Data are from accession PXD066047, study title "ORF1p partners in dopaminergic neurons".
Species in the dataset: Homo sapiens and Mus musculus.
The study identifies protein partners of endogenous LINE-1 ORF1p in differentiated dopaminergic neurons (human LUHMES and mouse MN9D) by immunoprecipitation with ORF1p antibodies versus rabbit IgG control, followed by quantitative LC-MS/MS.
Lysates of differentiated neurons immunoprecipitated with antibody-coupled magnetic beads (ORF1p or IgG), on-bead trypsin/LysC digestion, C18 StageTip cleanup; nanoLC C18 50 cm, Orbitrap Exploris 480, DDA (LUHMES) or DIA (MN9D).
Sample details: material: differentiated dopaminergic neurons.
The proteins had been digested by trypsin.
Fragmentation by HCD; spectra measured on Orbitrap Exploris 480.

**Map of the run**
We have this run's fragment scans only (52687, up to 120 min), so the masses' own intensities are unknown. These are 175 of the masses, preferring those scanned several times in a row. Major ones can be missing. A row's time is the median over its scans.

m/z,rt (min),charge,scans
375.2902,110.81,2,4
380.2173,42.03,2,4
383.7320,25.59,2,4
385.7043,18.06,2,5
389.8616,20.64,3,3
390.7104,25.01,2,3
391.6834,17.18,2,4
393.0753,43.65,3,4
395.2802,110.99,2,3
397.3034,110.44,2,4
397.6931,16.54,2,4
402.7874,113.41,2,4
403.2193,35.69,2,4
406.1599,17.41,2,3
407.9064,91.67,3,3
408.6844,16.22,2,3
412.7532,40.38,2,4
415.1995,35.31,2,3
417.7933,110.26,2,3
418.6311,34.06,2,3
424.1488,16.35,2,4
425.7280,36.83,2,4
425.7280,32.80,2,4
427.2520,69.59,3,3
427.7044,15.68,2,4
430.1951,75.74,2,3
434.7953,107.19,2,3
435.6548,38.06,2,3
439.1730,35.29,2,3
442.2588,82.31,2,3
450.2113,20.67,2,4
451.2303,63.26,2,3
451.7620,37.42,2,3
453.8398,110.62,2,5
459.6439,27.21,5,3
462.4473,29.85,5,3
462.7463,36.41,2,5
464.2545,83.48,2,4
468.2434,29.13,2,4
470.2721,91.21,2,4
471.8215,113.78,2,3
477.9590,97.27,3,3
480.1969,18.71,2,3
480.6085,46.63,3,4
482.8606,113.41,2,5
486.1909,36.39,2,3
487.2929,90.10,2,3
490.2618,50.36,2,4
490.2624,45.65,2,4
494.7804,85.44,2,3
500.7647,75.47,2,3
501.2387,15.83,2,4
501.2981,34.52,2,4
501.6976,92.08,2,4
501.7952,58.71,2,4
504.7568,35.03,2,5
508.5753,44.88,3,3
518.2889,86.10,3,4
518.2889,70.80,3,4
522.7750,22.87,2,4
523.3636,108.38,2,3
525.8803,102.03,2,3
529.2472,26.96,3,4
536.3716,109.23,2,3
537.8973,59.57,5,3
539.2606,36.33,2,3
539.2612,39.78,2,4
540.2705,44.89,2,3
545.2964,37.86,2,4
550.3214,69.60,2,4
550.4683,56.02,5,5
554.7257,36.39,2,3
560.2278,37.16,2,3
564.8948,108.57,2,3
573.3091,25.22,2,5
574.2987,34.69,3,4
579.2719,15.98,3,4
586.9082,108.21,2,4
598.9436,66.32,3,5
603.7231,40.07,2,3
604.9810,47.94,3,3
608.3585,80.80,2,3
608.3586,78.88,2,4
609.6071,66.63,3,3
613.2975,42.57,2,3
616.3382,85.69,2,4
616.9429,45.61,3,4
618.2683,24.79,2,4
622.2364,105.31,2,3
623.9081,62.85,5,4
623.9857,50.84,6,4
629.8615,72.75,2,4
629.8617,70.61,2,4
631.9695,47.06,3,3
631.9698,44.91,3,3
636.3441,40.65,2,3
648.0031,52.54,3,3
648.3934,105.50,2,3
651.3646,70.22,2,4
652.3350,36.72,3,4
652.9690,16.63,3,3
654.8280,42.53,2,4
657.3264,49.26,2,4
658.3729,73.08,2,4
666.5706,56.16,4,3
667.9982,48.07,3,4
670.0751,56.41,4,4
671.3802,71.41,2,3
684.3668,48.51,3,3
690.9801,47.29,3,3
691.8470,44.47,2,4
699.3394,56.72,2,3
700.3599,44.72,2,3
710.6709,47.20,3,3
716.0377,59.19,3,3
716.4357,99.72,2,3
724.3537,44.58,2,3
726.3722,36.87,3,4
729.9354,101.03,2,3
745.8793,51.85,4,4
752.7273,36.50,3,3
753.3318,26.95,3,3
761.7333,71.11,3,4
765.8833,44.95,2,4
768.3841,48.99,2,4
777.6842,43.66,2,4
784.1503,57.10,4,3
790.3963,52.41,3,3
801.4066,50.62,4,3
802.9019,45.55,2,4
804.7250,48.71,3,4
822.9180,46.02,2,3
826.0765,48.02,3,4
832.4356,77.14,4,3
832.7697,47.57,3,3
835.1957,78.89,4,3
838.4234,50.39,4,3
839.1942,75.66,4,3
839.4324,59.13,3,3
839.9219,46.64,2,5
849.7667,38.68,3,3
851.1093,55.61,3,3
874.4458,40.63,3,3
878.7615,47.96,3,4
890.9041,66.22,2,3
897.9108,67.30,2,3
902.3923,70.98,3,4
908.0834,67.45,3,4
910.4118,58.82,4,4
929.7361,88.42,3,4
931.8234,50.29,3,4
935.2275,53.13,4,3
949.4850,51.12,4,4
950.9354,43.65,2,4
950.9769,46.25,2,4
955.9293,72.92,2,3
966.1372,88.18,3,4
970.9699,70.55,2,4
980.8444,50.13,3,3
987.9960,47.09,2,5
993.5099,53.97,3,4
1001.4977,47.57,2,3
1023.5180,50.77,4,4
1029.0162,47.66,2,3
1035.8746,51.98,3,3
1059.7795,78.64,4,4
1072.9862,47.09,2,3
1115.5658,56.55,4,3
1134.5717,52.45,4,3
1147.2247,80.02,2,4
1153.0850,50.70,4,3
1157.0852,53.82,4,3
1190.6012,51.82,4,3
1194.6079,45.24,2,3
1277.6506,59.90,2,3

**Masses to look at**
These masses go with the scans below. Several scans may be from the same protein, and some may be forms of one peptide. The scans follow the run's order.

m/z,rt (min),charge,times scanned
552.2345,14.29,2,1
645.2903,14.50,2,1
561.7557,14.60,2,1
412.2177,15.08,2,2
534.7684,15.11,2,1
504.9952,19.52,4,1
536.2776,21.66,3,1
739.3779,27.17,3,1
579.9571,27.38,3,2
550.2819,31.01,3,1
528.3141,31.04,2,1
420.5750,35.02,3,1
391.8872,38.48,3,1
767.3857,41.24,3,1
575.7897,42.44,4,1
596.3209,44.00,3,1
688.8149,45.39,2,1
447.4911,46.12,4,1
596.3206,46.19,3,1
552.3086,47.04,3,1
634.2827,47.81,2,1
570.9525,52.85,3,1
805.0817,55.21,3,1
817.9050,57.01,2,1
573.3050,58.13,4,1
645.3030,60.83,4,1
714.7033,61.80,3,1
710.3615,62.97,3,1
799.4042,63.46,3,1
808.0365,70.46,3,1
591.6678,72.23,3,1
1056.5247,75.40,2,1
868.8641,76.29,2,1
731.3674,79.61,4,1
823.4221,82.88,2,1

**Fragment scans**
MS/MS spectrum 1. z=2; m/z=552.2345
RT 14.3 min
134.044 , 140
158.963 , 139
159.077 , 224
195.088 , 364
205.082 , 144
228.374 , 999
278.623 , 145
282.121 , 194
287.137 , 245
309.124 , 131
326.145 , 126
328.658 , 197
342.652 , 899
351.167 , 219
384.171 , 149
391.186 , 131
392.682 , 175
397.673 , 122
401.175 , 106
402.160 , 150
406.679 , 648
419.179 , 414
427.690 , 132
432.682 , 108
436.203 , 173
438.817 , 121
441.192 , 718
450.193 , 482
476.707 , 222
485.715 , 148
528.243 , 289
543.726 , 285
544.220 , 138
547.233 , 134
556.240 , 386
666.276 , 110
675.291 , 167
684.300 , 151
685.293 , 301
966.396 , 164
Candidate peptides:
  HGSHHQQSAD: 99%
What each peak is: 134.044 y1; 205.082 y2; 685.293 y6; 966.396 y9; 195.088 b2; 282.121 b3; 419.179 b4; 556.240 b5; 278.623 b5²⁺; 684.300 b6; 342.652 b6²⁺; 406.679 b7²⁺; 450.193 b8²⁺; 485.715 b9²⁺; 402.160 y4-H2O; 401.175 b4-H2O; 666.276 b6-H2O; 397.673 b7-H2O²⁺; 441.192 b8-H2O²⁺; 476.707 b9-H2O²⁺; 391.186 a4; 528.243 a5; 543.726 p-NH3²⁺; 159.077 int. SA; 287.137 int. QSA

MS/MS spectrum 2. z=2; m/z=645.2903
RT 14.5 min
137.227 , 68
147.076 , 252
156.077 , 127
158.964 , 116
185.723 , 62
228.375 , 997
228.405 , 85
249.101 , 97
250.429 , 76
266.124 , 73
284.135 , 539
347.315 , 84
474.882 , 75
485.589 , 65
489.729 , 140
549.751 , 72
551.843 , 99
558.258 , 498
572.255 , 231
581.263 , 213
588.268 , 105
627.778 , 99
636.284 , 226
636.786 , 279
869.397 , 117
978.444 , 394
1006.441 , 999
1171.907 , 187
Candidate peptides:
  SSAGERHGSHHQ: 90%
What each peak is: 147.076 y1; 284.135 y2; 558.258 y10²⁺; 588.268 b6; 1006.441 b10; 572.255 b11²⁺; 266.124 y2-H2O; 549.751 y10-NH3²⁺; 978.444 a10; 636.284 p-H2O²⁺; 636.786 p-H2O²⁺+i

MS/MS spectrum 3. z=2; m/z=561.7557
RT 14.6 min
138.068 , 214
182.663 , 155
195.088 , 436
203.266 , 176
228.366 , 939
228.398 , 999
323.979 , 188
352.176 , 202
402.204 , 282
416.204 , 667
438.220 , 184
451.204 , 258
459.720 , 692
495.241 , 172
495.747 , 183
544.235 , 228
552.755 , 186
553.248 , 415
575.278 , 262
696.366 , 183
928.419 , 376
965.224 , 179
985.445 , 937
Candidate peptides:
  HGSRHQQSAD: 99%
What each peak is: 928.419 y8; 985.445 y9; 195.088 b2; 438.220 b4; 575.278 b5; 352.176 b6²⁺; 416.204 b7²⁺; 459.720 b8²⁺; 495.241 b9²⁺; 451.204 b8-NH3²⁺; 552.755 p-H2O²⁺; 553.248 p-NH3²⁺; 495.747 b9²⁺+i

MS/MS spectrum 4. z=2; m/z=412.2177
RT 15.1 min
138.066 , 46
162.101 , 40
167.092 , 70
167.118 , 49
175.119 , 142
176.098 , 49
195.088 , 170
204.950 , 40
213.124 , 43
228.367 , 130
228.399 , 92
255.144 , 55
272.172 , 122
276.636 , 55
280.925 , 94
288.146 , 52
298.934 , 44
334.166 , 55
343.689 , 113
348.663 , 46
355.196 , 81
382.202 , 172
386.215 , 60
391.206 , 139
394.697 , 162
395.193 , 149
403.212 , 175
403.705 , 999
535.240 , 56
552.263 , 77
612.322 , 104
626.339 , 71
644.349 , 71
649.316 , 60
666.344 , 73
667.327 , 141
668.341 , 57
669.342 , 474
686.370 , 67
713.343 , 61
Candidate peptides:
  HGSRNPR: 98%
What each peak is: 175.119 y1; 272.172 y2; 386.215 y3; 686.370 y6; 343.689 y6²⁺; 195.088 b2; 552.263 b5; 276.636 b5²⁺; 649.316 b6; 255.144 y2-NH3; 612.322 y5-NH3; 669.342 y6-NH3; 535.240 b5-NH3; 167.092 a2; 403.212 p-H2O²⁺; 403.705 p-NH3²⁺

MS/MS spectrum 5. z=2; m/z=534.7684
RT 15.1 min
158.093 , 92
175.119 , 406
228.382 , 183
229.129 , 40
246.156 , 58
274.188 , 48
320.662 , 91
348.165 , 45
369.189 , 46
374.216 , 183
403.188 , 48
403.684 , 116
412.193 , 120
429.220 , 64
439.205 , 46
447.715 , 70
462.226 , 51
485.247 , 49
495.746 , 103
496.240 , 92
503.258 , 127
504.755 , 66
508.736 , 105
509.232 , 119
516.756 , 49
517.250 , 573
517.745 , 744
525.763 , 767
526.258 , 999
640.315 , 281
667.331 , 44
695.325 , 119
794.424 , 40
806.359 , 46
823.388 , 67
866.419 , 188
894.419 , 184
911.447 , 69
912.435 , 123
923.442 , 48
Candidate peptides:
  QGSRHEQAR: 99%
What each peak is: 175.119 y1; 246.156 y2; 374.216 y3; 503.258 y4; 640.315 y5; 320.662 y5²⁺; 429.220 b4; 695.325 b6; 348.165 b6²⁺; 823.388 b7; 412.193 b7²⁺; 894.419 b8; 447.715 b8²⁺; 229.129 y2-NH3; 485.247 y4-H2O; 866.419 y7-NH3; 923.442 y8-NH3; 462.226 y8-NH3²⁺; 806.359 b7-NH3; 403.188 b7-H2O²⁺; 403.684 b7-NH3²⁺; 439.205 b8-NH3²⁺; 158.093 a2; 667.331 a6; 525.763 p-H2O²⁺; 526.258 p-NH3²⁺

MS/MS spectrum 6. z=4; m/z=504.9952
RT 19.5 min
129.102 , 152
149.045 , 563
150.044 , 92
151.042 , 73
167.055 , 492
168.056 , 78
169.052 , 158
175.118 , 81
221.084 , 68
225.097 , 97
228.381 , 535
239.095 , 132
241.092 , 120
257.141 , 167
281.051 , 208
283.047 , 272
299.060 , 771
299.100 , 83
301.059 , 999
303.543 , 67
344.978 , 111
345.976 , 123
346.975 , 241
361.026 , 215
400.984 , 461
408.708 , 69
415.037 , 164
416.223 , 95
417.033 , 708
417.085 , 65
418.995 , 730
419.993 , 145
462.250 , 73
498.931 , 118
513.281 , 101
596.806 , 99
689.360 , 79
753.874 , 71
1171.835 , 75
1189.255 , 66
Candidate peptides:
  HSASQEGQDTIRGHPGPSR: 90%
What each peak is: 175.118 y1; 416.223 y4; 513.281 y5; 257.141 y5²⁺; 596.806 y11²⁺; 689.360 y13²⁺; 753.874 y14²⁺; 225.097 b2

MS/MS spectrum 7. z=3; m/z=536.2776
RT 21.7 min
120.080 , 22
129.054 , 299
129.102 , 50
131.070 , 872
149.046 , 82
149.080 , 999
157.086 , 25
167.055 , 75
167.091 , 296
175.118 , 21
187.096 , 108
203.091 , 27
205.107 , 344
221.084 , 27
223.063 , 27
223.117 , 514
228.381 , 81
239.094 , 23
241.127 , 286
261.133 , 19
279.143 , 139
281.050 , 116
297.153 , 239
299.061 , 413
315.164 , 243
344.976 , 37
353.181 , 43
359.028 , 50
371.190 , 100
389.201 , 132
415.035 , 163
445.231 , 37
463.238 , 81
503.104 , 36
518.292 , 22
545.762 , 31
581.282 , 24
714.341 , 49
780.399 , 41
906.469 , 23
Candidate peptides:
  KVQDQDLPNTPHSK: 55%
  another sequence or form: 45%
What each peak is: 780.399 y7; 714.341 b6; 129.102 y1-H2O; 906.469 b8-H2O

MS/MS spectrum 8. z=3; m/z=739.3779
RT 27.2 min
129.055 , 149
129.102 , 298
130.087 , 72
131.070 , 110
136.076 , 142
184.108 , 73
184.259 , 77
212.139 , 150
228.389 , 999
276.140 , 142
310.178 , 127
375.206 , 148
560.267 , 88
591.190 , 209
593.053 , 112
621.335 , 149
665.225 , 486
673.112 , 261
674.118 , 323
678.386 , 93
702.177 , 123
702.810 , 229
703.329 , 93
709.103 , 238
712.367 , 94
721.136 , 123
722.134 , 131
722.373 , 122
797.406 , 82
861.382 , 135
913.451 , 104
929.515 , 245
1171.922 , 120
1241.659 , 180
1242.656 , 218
Candidate peptides:
  M(+15.99)KVQDQDLPNTPHSKAVYK as its M+1 isotope: 90%
What each peak is: 310.178 y2; 929.515 y8; 1241.659 y11; 621.335 y11²⁺; 276.140 b2; 375.206 b3; 861.382 b7; 129.102 y1-H2O; 130.087 y1-NH3; 678.386 y6-NH3; 212.139 b2-CH4SO; 136.076 immonium Y; 1242.656 y11+i

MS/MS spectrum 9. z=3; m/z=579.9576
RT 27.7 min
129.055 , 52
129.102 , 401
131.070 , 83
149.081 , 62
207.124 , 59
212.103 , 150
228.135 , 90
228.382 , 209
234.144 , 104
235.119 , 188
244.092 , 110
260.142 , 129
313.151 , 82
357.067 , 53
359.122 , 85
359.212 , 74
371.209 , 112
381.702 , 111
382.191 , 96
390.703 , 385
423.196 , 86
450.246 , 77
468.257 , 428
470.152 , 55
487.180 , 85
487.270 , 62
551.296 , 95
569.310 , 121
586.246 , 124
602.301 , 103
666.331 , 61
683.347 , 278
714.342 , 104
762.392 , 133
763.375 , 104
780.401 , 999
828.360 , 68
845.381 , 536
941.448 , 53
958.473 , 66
Candidate peptides:
  MKVQDQDLPNTPHSK: 99%
What each peak is: 234.144 y2; 371.209 y3; 468.257 y4; 569.310 y5; 683.347 y6; 780.401 y7; 390.703 y7²⁺; 260.142 b2; 359.212 b3; 487.270 b4; 602.301 b5; 845.381 b7; 423.196 b7²⁺; 958.473 b8; 129.102 y1-H2O; 450.246 y4-H2O; 551.296 y5-H2O; 666.331 y6-NH3; 762.392 y7-H2O; 763.375 y7-NH3; 381.702 y7-H2O²⁺; 382.191 y7-NH3²⁺; 828.360 b7-NH3; 941.448 b8-NH3; 207.124 int. PH-CO; 212.103 int. PN; 228.135 int. VQ; 235.119 int. PH; 244.092 int. QD; 313.151 int. PNT; 359.122 int. DQD; 487.180 int. QDQD

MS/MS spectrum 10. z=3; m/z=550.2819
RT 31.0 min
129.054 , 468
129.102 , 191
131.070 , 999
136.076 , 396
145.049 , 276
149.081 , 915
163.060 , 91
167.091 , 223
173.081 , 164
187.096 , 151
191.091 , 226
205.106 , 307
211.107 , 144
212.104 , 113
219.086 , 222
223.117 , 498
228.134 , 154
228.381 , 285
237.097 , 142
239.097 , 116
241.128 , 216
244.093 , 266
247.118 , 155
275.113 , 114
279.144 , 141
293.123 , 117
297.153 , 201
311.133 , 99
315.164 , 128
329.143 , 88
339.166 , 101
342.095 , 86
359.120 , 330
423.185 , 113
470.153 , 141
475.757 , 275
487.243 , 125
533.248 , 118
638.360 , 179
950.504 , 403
Candidate peptides:
  VQDQDLPNTPHSKAV: 60%
  another sequence or form: 40%
What each peak is: 638.360 y6; 950.504 y9; 475.757 y9²⁺; 228.134 b2; 211.107 b2-NH3; 315.164 a3

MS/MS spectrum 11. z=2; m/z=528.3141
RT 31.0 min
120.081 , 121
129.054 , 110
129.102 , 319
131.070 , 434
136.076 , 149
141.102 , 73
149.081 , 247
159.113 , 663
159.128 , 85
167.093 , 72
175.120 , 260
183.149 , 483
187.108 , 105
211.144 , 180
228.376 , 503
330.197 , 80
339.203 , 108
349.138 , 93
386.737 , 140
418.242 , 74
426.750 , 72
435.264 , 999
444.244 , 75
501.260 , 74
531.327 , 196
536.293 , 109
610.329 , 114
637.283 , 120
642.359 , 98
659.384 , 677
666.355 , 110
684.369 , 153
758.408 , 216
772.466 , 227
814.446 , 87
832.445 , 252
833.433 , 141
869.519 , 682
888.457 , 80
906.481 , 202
Candidate peptides:
  SVPIQIKDR: 99%
What each peak is: 175.120 y1; 418.242 y3; 531.327 y4; 659.384 y5; 330.197 y5²⁺; 772.466 y6; 386.737 y6²⁺; 869.519 y7; 435.264 y7²⁺; 187.108 b2; 642.359 y5-NH3; 426.750 y7-NH3²⁺; 159.113 a2; 183.149 int. PI-CO; 211.144 int. PI; 339.203 int. PIQ

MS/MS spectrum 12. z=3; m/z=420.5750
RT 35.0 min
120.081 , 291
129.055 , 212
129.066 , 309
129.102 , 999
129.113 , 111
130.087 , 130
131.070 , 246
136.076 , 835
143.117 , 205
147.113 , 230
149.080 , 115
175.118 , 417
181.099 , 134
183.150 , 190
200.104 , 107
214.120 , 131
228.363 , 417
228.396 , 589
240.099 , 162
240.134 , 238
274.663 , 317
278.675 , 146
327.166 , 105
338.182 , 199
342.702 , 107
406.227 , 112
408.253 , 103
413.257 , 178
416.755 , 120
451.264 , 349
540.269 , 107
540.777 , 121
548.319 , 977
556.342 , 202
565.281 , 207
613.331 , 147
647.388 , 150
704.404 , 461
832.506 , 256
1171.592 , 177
Candidate peptides:
  AGAVEKGVPLYR: 99%
What each peak is: 175.118 y1; 338.182 y2; 451.264 y3; 548.319 y4; 274.663 y4²⁺; 647.388 y5; 704.404 y6; 832.506 y7; 416.755 y7²⁺; 129.066 b2; 200.104 b3; 613.331 b7; 129.113 immonium R; 136.076 immonium Y

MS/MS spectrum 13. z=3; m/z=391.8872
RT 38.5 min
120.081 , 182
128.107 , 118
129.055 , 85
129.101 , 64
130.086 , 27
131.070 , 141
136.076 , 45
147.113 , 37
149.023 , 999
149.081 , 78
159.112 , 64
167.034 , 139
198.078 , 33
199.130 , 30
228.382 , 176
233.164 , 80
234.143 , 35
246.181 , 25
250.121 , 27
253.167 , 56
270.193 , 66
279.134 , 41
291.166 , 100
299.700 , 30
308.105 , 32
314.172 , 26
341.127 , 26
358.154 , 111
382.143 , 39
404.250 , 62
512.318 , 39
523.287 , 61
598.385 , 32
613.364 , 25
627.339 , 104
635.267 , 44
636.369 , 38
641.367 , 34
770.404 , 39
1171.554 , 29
Candidate peptides:
  LRIEEELGSK: 90%
What each peak is: 147.113 y1; 234.143 y2; 291.166 y3; 404.250 y4; 270.193 b2; 512.318 b4; 641.367 b5; 770.404 b6; 129.101 y1-H2O; 130.086 y1-NH3; 253.167 b2-NH3; 613.364 a5

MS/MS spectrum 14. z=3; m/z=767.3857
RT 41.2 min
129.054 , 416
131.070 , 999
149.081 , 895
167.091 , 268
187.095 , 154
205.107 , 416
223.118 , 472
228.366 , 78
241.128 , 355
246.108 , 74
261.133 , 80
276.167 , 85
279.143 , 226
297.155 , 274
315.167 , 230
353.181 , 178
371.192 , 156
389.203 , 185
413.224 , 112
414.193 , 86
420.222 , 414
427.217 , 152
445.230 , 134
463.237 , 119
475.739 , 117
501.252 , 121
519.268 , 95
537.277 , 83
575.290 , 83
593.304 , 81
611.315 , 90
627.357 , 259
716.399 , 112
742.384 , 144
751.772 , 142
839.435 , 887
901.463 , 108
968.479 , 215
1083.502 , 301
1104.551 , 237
Candidate peptides:
  SGTSVGKVTATDLDEPDTLHTR: 90%
What each peak is: 276.167 y2; 413.224 y3; 627.357 y5; 742.384 y6; 839.435 y7; 420.222 y7²⁺; 968.479 y8; 1083.502 y9; 246.108 b3; 716.399 b8; 1104.551 b12; 475.739 y8-H2O²⁺; 427.217 int. PDTL

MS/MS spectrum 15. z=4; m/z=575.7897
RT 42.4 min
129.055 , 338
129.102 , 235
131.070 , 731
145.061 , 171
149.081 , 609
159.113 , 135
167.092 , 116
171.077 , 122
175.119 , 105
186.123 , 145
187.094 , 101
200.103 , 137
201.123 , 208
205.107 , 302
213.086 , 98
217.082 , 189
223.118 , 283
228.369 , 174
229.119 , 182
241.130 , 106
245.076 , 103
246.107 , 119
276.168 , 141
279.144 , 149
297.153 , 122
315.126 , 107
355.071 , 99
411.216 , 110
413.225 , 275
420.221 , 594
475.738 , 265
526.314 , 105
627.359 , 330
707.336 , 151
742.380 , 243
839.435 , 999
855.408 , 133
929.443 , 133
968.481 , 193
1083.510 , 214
Same neutral mass as scan 14, at another charge. Recurring here: scan 14's y2, y3, y5, y6, y7, y7²⁺, y8 and y9.
Candidate peptides:
  SGTSVGKVTATDLDEPDTLHTR: 99%
What each peak is: 175.119 y1; 276.168 y2; 413.225 y3; 526.314 y4; 627.359 y5; 742.380 y6; 839.435 y7; 420.221 y7²⁺; 968.481 y8; 1083.510 y9; 145.061 b2; 246.107 b3; 411.216 y7-H2O²⁺; 475.738 y8-H2O²⁺; 315.126 b4-H2O; 186.123 int. GK; 201.123 int. VT; 213.086 int. PD; 217.082 int. TD; 229.119 int. DL; 245.076 int. DE

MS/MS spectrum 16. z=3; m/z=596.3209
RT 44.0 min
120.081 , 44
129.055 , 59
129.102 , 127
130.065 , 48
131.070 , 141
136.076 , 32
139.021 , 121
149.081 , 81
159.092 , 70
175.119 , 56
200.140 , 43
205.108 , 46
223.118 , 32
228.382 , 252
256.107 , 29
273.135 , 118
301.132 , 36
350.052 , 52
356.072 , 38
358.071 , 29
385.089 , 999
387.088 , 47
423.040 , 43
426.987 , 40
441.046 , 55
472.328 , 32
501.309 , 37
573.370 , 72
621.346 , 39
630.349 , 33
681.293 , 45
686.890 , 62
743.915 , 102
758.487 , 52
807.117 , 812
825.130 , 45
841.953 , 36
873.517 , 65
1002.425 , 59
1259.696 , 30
Candidate peptides:
  NWNIEEKDGKTAILR: 99%
What each peak is: 175.119 y1; 472.328 y4; 573.370 y5; 758.487 y7; 873.517 y8; 501.309 y9²⁺; 1259.696 y11; 630.349 y11²⁺; 686.890 y12²⁺; 743.915 y13²⁺; 301.132 b2; 621.346 y11-H2O²⁺; 273.135 a2; 159.092 immonium W

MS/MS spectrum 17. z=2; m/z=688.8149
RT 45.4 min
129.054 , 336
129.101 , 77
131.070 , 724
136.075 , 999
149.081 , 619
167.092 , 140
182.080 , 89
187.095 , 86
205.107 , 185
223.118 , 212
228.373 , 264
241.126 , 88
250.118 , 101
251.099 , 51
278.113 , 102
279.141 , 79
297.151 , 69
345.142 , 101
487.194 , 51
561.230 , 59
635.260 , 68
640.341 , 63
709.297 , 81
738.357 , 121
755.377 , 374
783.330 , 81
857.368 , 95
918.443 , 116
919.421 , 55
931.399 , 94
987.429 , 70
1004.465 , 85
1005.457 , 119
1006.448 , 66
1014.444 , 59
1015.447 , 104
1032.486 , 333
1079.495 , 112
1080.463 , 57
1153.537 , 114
Candidate peptides:
  QRQNLDYNYY: 99%
What each peak is: 182.080 y1; 345.142 y2; 640.341 b5; 755.377 b6; 918.443 b7; 1032.486 b8; 738.357 b6-NH3; 1015.447 b8-NH3; 136.075 immonium Y

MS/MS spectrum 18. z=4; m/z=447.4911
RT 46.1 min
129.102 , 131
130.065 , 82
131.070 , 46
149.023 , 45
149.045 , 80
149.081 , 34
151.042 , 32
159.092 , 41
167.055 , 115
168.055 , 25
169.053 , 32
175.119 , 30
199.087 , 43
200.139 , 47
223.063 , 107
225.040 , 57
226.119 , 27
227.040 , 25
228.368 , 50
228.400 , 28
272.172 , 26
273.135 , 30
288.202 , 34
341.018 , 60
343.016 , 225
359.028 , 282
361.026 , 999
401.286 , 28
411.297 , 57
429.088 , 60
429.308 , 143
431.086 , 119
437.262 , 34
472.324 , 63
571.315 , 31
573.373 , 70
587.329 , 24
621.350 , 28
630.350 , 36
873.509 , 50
The same neutral mass as scan 16, in a different charge state, but 2 min later. The peaks in common include that scan's y1, y4, y5, y8 and y11²⁺.
Candidate peptides:
  NWNIEEKDGKTAILR: 90%
What each peak is: 175.119 y1; 288.202 y2; 401.286 y3; 472.324 y4; 573.373 y5; 873.509 y8; 437.262 y8²⁺; 630.350 y11²⁺; 621.350 y11-H2O²⁺; 273.135 a2; 159.092 immonium W

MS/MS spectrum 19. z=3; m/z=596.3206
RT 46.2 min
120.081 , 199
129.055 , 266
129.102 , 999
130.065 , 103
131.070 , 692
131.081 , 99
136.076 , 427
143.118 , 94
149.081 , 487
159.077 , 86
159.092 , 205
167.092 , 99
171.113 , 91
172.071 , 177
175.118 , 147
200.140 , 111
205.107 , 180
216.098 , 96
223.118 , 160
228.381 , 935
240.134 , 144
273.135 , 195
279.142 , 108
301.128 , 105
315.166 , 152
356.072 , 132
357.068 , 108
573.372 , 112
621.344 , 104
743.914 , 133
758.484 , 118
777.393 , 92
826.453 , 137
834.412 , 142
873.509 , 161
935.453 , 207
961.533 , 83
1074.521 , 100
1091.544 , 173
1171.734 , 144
The same precursor as scan 16, but 2 min later. Shared peaks include that scan's b2, y1, y5, y7, y8 and y13²⁺.
Candidate peptides:
  NWNIEEKDGKTAILR: 90%
What each peak is: 175.118 y1; 573.372 y5; 758.484 y7; 873.509 y8; 743.914 y13²⁺; 301.128 b2; 621.344 y11-H2O²⁺; 273.135 a2; 159.092 immonium W

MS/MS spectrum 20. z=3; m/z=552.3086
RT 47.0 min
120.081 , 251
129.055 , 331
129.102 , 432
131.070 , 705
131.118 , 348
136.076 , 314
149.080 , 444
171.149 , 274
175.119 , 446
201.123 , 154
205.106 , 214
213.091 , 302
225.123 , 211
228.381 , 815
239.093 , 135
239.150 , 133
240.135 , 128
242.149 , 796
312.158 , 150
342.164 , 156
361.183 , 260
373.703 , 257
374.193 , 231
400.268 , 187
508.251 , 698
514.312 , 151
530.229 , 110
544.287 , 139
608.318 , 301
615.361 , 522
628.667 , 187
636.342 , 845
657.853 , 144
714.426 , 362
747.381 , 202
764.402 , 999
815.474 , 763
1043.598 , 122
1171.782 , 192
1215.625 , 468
Candidate peptides:
  IQVVGDDLTVTNPKR: 99%
What each peak is: 175.119 y1; 400.268 y3; 514.312 y4; 615.361 y5; 714.426 y6; 815.474 y7; 1043.598 y9; 1215.625 y11; 608.318 y11²⁺; 657.853 y12²⁺; 242.149 b2; 225.123 b2-NH3

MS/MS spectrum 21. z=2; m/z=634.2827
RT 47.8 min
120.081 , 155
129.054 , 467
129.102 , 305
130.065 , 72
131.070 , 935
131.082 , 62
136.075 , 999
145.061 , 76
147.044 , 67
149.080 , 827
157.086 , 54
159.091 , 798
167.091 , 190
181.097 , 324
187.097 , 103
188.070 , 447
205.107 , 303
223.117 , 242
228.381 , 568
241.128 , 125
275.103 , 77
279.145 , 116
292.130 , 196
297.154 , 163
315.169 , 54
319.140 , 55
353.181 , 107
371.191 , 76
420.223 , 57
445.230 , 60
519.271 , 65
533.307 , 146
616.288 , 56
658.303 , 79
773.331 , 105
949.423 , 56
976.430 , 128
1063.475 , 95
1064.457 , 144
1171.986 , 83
Candidate peptides:
  YQKLGDEDNW: 90%
What each peak is: 319.140 y2; 976.430 y8; 292.130 b2; 420.223 b3; 533.307 b4; 353.181 b6²⁺; 949.423 b8; 1063.475 b9; 275.103 b2-NH3; 136.075 immonium Y; 159.091 immonium W

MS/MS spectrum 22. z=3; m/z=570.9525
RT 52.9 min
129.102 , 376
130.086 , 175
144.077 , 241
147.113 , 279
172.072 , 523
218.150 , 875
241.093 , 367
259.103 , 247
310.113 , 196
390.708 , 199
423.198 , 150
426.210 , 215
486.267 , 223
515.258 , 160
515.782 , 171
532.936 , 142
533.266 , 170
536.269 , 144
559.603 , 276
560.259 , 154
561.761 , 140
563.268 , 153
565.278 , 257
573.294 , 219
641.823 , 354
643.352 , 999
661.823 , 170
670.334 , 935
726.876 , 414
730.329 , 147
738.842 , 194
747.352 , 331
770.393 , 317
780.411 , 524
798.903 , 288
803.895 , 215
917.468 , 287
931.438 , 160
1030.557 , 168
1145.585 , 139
Candidate peptides:
  AEFFADIALAPM(+15.99)EAAK: 50%
  another sequence or form: 50%
What each peak is: 147.113 y1; 218.150 y2; 917.468 y9; 1030.557 y10; 515.782 y10²⁺; 1145.585 y11; 573.294 y11²⁺; 129.102 y1-H2O; 130.086 y1-NH3; 565.278 p-NH3³⁺

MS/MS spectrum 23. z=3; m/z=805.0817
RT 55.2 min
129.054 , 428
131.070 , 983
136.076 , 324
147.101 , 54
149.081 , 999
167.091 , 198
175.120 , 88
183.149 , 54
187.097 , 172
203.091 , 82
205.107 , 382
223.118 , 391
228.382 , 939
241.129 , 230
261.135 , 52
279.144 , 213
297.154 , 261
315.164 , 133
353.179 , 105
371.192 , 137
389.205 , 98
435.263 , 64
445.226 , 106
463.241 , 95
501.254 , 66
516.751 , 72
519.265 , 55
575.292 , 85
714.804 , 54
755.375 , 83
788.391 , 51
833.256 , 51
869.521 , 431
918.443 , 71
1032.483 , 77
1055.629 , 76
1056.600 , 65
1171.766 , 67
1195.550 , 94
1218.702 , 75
Relative to scan 17, this peptide measures about 1036.61 Da heavier. Shared peaks include that scan's b6, b7 and b8. Moved by the same mass: scan 17's y1 to 1218.702 (y10 here).
Candidate peptides:
  QRQNLDYNYYSVPIQIKDR: 90%
What each peak is: 175.120 y1; 869.521 y7; 435.263 y7²⁺; 1055.629 y9; 1218.702 y10; 755.375 b6; 918.443 b7; 1032.483 b8; 516.751 b8²⁺; 1195.550 b9; 714.804 b11-NH3²⁺; 136.076 immonium Y

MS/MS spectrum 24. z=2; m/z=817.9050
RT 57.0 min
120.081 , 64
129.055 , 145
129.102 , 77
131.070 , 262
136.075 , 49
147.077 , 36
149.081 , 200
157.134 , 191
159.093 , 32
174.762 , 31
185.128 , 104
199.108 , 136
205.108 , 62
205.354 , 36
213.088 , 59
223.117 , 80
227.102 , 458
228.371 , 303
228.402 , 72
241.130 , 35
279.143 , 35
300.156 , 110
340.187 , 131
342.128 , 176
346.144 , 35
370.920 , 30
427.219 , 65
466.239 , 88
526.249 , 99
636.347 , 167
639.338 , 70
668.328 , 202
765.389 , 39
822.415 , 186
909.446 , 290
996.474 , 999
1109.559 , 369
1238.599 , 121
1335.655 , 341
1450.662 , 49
Candidate peptides:
  ALDPEISSGEGLRYQ: 99%
What each peak is: 147.077 y1; 466.239 y3; 636.347 y5; 765.389 y6; 822.415 y7; 909.446 y8; 996.474 y9; 1109.559 y10; 1238.599 y11; 1335.655 y12; 668.328 y12²⁺; 1450.662 y13; 185.128 b2; 300.156 b3; 526.249 b5; 639.338 b6; 157.134 a2; 199.108 int. PE-CO; 213.088 int. DP; 227.102 int. PE; 340.187 int. PEI; 342.128 int. DPE; 427.219 int. PEIS; 136.075 immonium Y

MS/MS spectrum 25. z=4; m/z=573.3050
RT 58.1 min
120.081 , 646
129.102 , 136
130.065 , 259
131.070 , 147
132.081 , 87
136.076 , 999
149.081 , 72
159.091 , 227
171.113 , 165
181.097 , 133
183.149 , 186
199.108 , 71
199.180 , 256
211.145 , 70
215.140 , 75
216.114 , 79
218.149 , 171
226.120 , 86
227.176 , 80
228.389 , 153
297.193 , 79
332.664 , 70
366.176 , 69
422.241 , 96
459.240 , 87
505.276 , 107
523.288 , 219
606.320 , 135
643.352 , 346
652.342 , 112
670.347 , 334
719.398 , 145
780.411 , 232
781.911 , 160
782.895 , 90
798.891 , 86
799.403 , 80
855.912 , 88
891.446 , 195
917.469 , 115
Candidate peptides:
  ILEDGSIYTTHDLILSSERK: 90%
What each peak is: 606.320 y5; 719.398 y6; 781.911 y13²⁺; 227.176 b2; 891.446 b8; 129.102 y1-H2O; 199.180 a2; 366.176 int. HDL; 136.076 immonium Y

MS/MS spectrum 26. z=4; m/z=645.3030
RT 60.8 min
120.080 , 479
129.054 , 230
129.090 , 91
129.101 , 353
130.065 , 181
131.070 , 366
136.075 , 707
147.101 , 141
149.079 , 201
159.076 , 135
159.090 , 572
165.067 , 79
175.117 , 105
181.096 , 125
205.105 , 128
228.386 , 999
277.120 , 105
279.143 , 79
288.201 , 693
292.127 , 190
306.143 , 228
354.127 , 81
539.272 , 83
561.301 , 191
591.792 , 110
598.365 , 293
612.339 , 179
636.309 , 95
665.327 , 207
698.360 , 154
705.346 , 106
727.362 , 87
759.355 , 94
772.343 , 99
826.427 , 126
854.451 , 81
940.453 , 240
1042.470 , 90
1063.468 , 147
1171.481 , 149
Candidate peptides:
  YQKLGDEDNWFEINQHTGDLR: 99%
What each peak is: 175.117 y1; 288.201 y2; 561.301 y5; 698.360 y6; 940.453 y8; 591.792 y10²⁺; 665.327 y11²⁺; 292.127 b2; 705.346 b6; 1063.468 b9; 159.076 int. TG; 120.080 immonium F; 136.075 immonium Y; 159.090 immonium W

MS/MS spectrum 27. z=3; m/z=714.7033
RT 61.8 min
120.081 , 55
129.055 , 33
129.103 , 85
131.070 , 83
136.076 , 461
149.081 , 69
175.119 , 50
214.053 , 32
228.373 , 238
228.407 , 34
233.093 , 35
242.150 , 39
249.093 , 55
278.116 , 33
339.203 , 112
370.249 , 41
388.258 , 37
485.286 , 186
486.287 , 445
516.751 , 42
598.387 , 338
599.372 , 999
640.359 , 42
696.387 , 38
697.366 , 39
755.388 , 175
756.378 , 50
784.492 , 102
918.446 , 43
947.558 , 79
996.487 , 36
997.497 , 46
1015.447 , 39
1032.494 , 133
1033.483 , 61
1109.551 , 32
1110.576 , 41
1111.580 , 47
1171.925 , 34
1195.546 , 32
Against scan 23, this peptide measures about 271.14 Da lighter. Shared peaks include that scan's b6, b7, b8, b8²⁺ and b9. Shifted by that mass: that scan's y7 to 598.387 (y5 here), y9 to 784.492 (y7 here), y10 to 947.558 (y8 here).
Candidate peptides:
  QRQNLDYNYYSVPIQIK: 99%
What each peak is: 388.258 y3; 598.387 y5; 784.492 y7; 947.558 y8; 640.359 b5; 755.388 b6; 918.446 b7; 1032.494 b8; 516.751 b8²⁺; 1195.546 b9; 129.103 y1-H2O; 370.249 y3-H2O; 1015.447 b8-NH3; 339.203 int. PIQ; 136.076 immonium Y

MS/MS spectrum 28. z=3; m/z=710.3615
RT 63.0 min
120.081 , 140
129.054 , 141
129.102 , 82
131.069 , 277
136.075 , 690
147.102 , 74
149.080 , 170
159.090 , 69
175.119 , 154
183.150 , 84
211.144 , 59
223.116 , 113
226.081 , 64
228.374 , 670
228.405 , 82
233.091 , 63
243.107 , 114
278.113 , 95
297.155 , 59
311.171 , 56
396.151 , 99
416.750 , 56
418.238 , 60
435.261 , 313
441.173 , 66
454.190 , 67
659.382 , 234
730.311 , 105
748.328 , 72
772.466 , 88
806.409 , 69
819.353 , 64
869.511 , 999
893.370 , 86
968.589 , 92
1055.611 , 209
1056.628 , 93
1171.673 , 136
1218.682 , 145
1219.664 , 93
Against scan 23, this peptide measures about 284.16 Da lighter. Shared peaks include scan 23's y1, y7, y7²⁺, y9 and y10. Shifted by that mass: scan 23's b8 to 748.328 (b6 here).
Candidate peptides:
  QNLDYNYYSVPIQIKDR: 99%
What each peak is: 175.119 y1; 418.238 y3; 659.382 y5; 772.466 y6; 869.511 y7; 435.261 y7²⁺; 968.589 y8; 1055.611 y9; 1218.682 y10; 243.107 b2; 748.328 b6; 226.081 b2-NH3; 454.190 b4-NH3; 730.311 b6-H2O; 893.370 b7-H2O; 183.150 int. PI-CO; 211.144 int. PI; 278.113 int. YN; 441.173 int. YNY; 136.075 immonium Y

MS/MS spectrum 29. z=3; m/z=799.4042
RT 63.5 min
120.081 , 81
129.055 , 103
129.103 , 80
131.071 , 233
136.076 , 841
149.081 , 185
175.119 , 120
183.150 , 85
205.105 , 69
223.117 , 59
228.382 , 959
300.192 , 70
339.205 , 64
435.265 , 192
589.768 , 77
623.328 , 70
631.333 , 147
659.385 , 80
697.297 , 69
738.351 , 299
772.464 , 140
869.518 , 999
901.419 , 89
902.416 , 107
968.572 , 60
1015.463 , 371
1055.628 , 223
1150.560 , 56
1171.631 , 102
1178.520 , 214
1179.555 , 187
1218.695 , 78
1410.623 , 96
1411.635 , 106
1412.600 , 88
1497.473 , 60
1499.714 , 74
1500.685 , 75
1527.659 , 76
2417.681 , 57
Compared with scan 23, the neutral mass is about 17.03 Da lighter. The peaks in common include scan 23's y1, y7, y7²⁺, y9 and y10. Moved by the same mass: scan 23's b6 to 738.351, b7 to 901.419, b8 to 1015.463, b9 to 1178.520.
Candidate peptides:
  (-17.03)-QRQNLDYNYYSVPIQIKDR: 99%
What each peak is: 175.119 y1; 659.385 y5; 772.464 y6; 869.518 y7; 435.265 y7²⁺; 968.572 y8; 1055.628 y9; 1218.695 y10; 623.328 b5; 738.351 b6; 901.419 b7; 1015.463 b8; 1178.520 b9; 589.768 b9²⁺; 1527.659 b12; 1410.623 b11-H2O; 339.205 int. PIQ; 136.076 immonium Y; 1411.635 b11-H2O+i

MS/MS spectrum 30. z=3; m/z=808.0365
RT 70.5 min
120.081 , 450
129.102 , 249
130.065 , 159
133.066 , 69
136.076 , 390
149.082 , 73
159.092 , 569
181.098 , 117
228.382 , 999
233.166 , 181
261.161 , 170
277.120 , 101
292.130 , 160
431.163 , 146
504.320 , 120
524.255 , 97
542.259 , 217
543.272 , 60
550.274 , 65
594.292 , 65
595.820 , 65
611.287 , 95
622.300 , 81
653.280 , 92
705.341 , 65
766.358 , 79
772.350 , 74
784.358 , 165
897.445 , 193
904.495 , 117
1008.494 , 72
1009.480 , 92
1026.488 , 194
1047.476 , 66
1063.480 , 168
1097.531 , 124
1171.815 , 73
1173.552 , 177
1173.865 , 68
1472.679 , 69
Compared with scan 26, this peptide measures about 156.10 Da lighter. The peaks in common include that scan's b2 and b9. Shifted by that mass: that scan's y6 to 542.259 (y5 here), y8 to 784.358 (y7 here).
Candidate peptides:
  YQKLGDEDNWFEINQHTGDL: 90%
What each peak is: 542.259 y5; 784.358 y7; 897.445 y8; 1026.488 y9; 1173.552 y10; 292.130 b2; 1063.480 b9; 766.358 y7-H2O; 277.120 int. FE; 120.081 immonium F; 136.076 immonium Y; 159.092 immonium W

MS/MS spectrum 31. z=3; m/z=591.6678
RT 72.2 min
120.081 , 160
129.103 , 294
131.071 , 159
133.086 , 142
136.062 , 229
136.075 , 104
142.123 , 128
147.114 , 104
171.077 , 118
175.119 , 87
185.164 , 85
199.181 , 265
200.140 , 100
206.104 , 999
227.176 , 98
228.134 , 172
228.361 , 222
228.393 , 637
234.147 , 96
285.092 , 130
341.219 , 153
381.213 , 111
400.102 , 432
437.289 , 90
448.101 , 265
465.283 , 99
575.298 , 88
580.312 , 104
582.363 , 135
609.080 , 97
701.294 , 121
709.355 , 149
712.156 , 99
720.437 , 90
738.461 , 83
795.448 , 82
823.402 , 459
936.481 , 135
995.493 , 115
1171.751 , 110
Candidate peptides:
  QVILQVGVINEAQFSK: 99%
What each peak is: 147.114 y1; 234.147 y2; 381.213 y3; 580.312 y5; 709.355 y6; 823.402 y7; 936.481 y8; 228.134 b2; 341.219 b3; 582.363 b5; 738.461 b7; 129.103 y1-H2O; 720.437 b7-H2O; 200.140 a2; 120.081 immonium F

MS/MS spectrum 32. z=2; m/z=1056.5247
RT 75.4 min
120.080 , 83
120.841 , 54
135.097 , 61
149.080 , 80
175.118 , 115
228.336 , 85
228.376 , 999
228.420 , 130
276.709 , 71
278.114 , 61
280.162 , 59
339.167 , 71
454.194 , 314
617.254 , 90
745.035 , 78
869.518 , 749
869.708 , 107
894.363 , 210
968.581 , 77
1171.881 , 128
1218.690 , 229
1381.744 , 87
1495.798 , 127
Against scan 28, this peptide measures about 17.03 Da lighter. Recurring here: scan 28's y1, y7, y8 and y10.
Candidate peptides:
  (-17.03)-QNLDYNYYSVPIQIKDR: 99%
What each peak is: 175.118 y1; 869.518 y7; 968.581 y8; 1218.690 y10; 1381.744 y11; 1495.798 y12; 339.167 b3; 454.194 b4; 617.254 b5; 894.363 b7; 278.114 int. YN

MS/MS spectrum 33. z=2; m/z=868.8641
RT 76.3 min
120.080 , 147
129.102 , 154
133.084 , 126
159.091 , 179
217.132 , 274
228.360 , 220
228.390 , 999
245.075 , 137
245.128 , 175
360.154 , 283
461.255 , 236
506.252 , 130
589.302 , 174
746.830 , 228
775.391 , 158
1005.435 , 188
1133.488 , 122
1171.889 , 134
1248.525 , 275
Candidate peptides:
  EDPFDQDDWGAWQK: 99%
What each peak is: 461.255 y3; 589.302 y5; 775.391 y6; 1005.435 y8; 1133.488 y9; 1248.525 y10; 746.830 y12²⁺; 245.075 b2; 129.102 y1-H2O; 217.132 int. PF-CO; 245.128 int. PF; 360.154 int. DPF; 120.080 immonium F; 159.091 immonium W

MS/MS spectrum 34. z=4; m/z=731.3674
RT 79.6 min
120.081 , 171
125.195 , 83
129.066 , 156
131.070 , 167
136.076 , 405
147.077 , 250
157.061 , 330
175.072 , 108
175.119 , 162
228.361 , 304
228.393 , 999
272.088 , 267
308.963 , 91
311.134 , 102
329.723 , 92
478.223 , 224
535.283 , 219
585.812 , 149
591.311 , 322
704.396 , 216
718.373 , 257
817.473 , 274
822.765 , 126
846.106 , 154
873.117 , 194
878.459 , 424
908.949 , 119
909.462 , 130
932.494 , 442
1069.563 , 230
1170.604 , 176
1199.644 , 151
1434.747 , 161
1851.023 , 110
Candidate peptides:
  SSDPAFRILEDGSIYTTHDLILSSER: 90%
What each peak is: 175.119 y1; 478.223 y4; 591.311 y5; 704.396 y6; 817.473 y7; 932.494 y8; 1069.563 y9; 535.283 y9²⁺; 1170.604 y10; 585.812 y10²⁺; 1434.747 y12; 846.106 y22³⁺; 878.459 y23³⁺; 175.072 b2; 157.061 b2-H2O; 272.088 b3-H2O; 147.077 a2; 120.081 immonium F; 136.076 immonium Y

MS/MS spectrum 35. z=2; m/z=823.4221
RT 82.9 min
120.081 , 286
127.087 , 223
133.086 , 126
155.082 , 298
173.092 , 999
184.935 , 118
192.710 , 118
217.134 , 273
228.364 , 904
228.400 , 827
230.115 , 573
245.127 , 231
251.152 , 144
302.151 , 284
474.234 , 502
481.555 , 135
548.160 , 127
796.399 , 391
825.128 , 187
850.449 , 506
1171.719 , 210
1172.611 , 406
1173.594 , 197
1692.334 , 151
Candidate peptides:
  GPYPPGPLAPPQPFGPG: 90%
What each peak is: 173.092 y2; 230.115 y3; 474.234 y5; 796.399 y8; 155.082 b2; 850.449 b9; 1172.611 b12; 127.087 a2; 217.134 int. PF-CO; 245.127 int. PF; 302.151 int. PFG; 120.081 immonium F

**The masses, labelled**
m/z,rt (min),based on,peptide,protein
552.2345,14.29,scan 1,HGSHHQQSAD,"FLG, a contaminant"
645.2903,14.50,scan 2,SSAGERHGSHHQ,"FLG, a contaminant"
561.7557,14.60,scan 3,HGSRHQQSAD,"FLG, a contaminant"
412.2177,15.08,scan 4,HGSRNPR,"FLG, a contaminant"
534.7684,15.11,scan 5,QGSRHEQAR,"FLG, a contaminant"
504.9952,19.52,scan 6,HSASQEGQDTIRGHPGPSR,"FLG, a contaminant"
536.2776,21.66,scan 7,KVQDQDLPNTPHSK (uncertain),"DSC1, a contaminant, if the peptide is right"
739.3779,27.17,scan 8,M(+15.99)KVQDQDLPNTPHSKAVYK as its M+1 isotope,"DSC1, a contaminant"
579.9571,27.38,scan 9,MKVQDQDLPNTPHSK,"DSC1, a contaminant"
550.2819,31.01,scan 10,VQDQDLPNTPHSKAV (uncertain),"DSC1, a contaminant, if the peptide is right"
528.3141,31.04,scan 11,SVPIQIKDR,"DSC1, a contaminant"
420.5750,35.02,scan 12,AGAVEKGVPLYR,ENO1
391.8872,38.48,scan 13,LRIEEELGSK,ENO1
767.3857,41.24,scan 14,SGTSVGKVTATDLDEPDTLHTR,"DSC1, a contaminant"
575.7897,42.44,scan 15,SGTSVGKVTATDLDEPDTLHTR,"DSC1, a contaminant"
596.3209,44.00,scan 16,NWNIEEKDGKTAILR,"DSC1, a contaminant"
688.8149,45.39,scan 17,QRQNLDYNYY,"DSC1, a contaminant"
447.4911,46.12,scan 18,NWNIEEKDGKTAILR,"DSC1, a contaminant"
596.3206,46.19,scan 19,NWNIEEKDGKTAILR,"DSC1, a contaminant"
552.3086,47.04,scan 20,IQVVGDDLTVTNPKR,ENO1
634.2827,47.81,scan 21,YQKLGDEDNW,"DSC1, a contaminant"
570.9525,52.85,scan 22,AEFFADIALAPM(+15.99)EAAK (uncertain),"SLC25A3, if the peptide is right"
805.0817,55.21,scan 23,QRQNLDYNYYSVPIQIKDR,"DSC1, a contaminant"
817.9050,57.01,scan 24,ALDPEISSGEGLRYQ,"DSC1, a contaminant"
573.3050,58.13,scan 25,ILEDGSIYTTHDLILSSERK,"DSC1, a contaminant"
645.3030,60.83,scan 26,YQKLGDEDNWFEINQHTGDLR,"DSC1, a contaminant"
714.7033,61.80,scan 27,QRQNLDYNYYSVPIQIK,"DSC1, a contaminant"
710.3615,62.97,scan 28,QNLDYNYYSVPIQIKDR,"DSC1, a contaminant"
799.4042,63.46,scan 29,(-17.03)-QRQNLDYNYYSVPIQIKDR,"DSC1, a contaminant"
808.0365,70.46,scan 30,YQKLGDEDNWFEINQHTGDL,"DSC1, a contaminant"
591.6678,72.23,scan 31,QVILQVGVINEAQFSK,"DSC1, a contaminant"
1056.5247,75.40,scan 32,(-17.03)-QNLDYNYYSVPIQIKDR,"DSC1, a contaminant"
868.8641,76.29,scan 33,EDPFDQDDWGAWQK,ENO1
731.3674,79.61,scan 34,SSDPAFRILEDGSIYTTHDLILSSER,"DSC1, a contaminant"
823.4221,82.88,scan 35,GPYPPGPLAPPQPFGPG,SMR3B

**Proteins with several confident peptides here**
- Scans 1, 2, 3, 4, 5 and 6: 6 peptides of Filaggrin (FLG, P20930), a common contaminant. These scans cover residues 1033-1042, 1466-1474, 1628-1634, 1999-2010, 2128-2146 and 2330-2339 of its 4061 residues.
- Scans 8, 9, 11, 14, 15, 16, 17, 18, 19, 21, 23, 24, 25, 26, 27, 28, 29, 30, 31, 32 and 34: 16 peptides of Desmocollin-1 (DSC1, Q08554), a common contaminant. These scans cover residues 64-90, 257-278, 375-393, 429-444, 495-528 and 618-651 of its 894 residues. Scans 7 and 10 may belong here too.
- Scans 12, 13, 20 and 33: 4 peptides of Alpha-enolase (ENO1, P06733). These scans cover residues 121-132, 293-306, 313-327 and 411-420 of its 434 residues.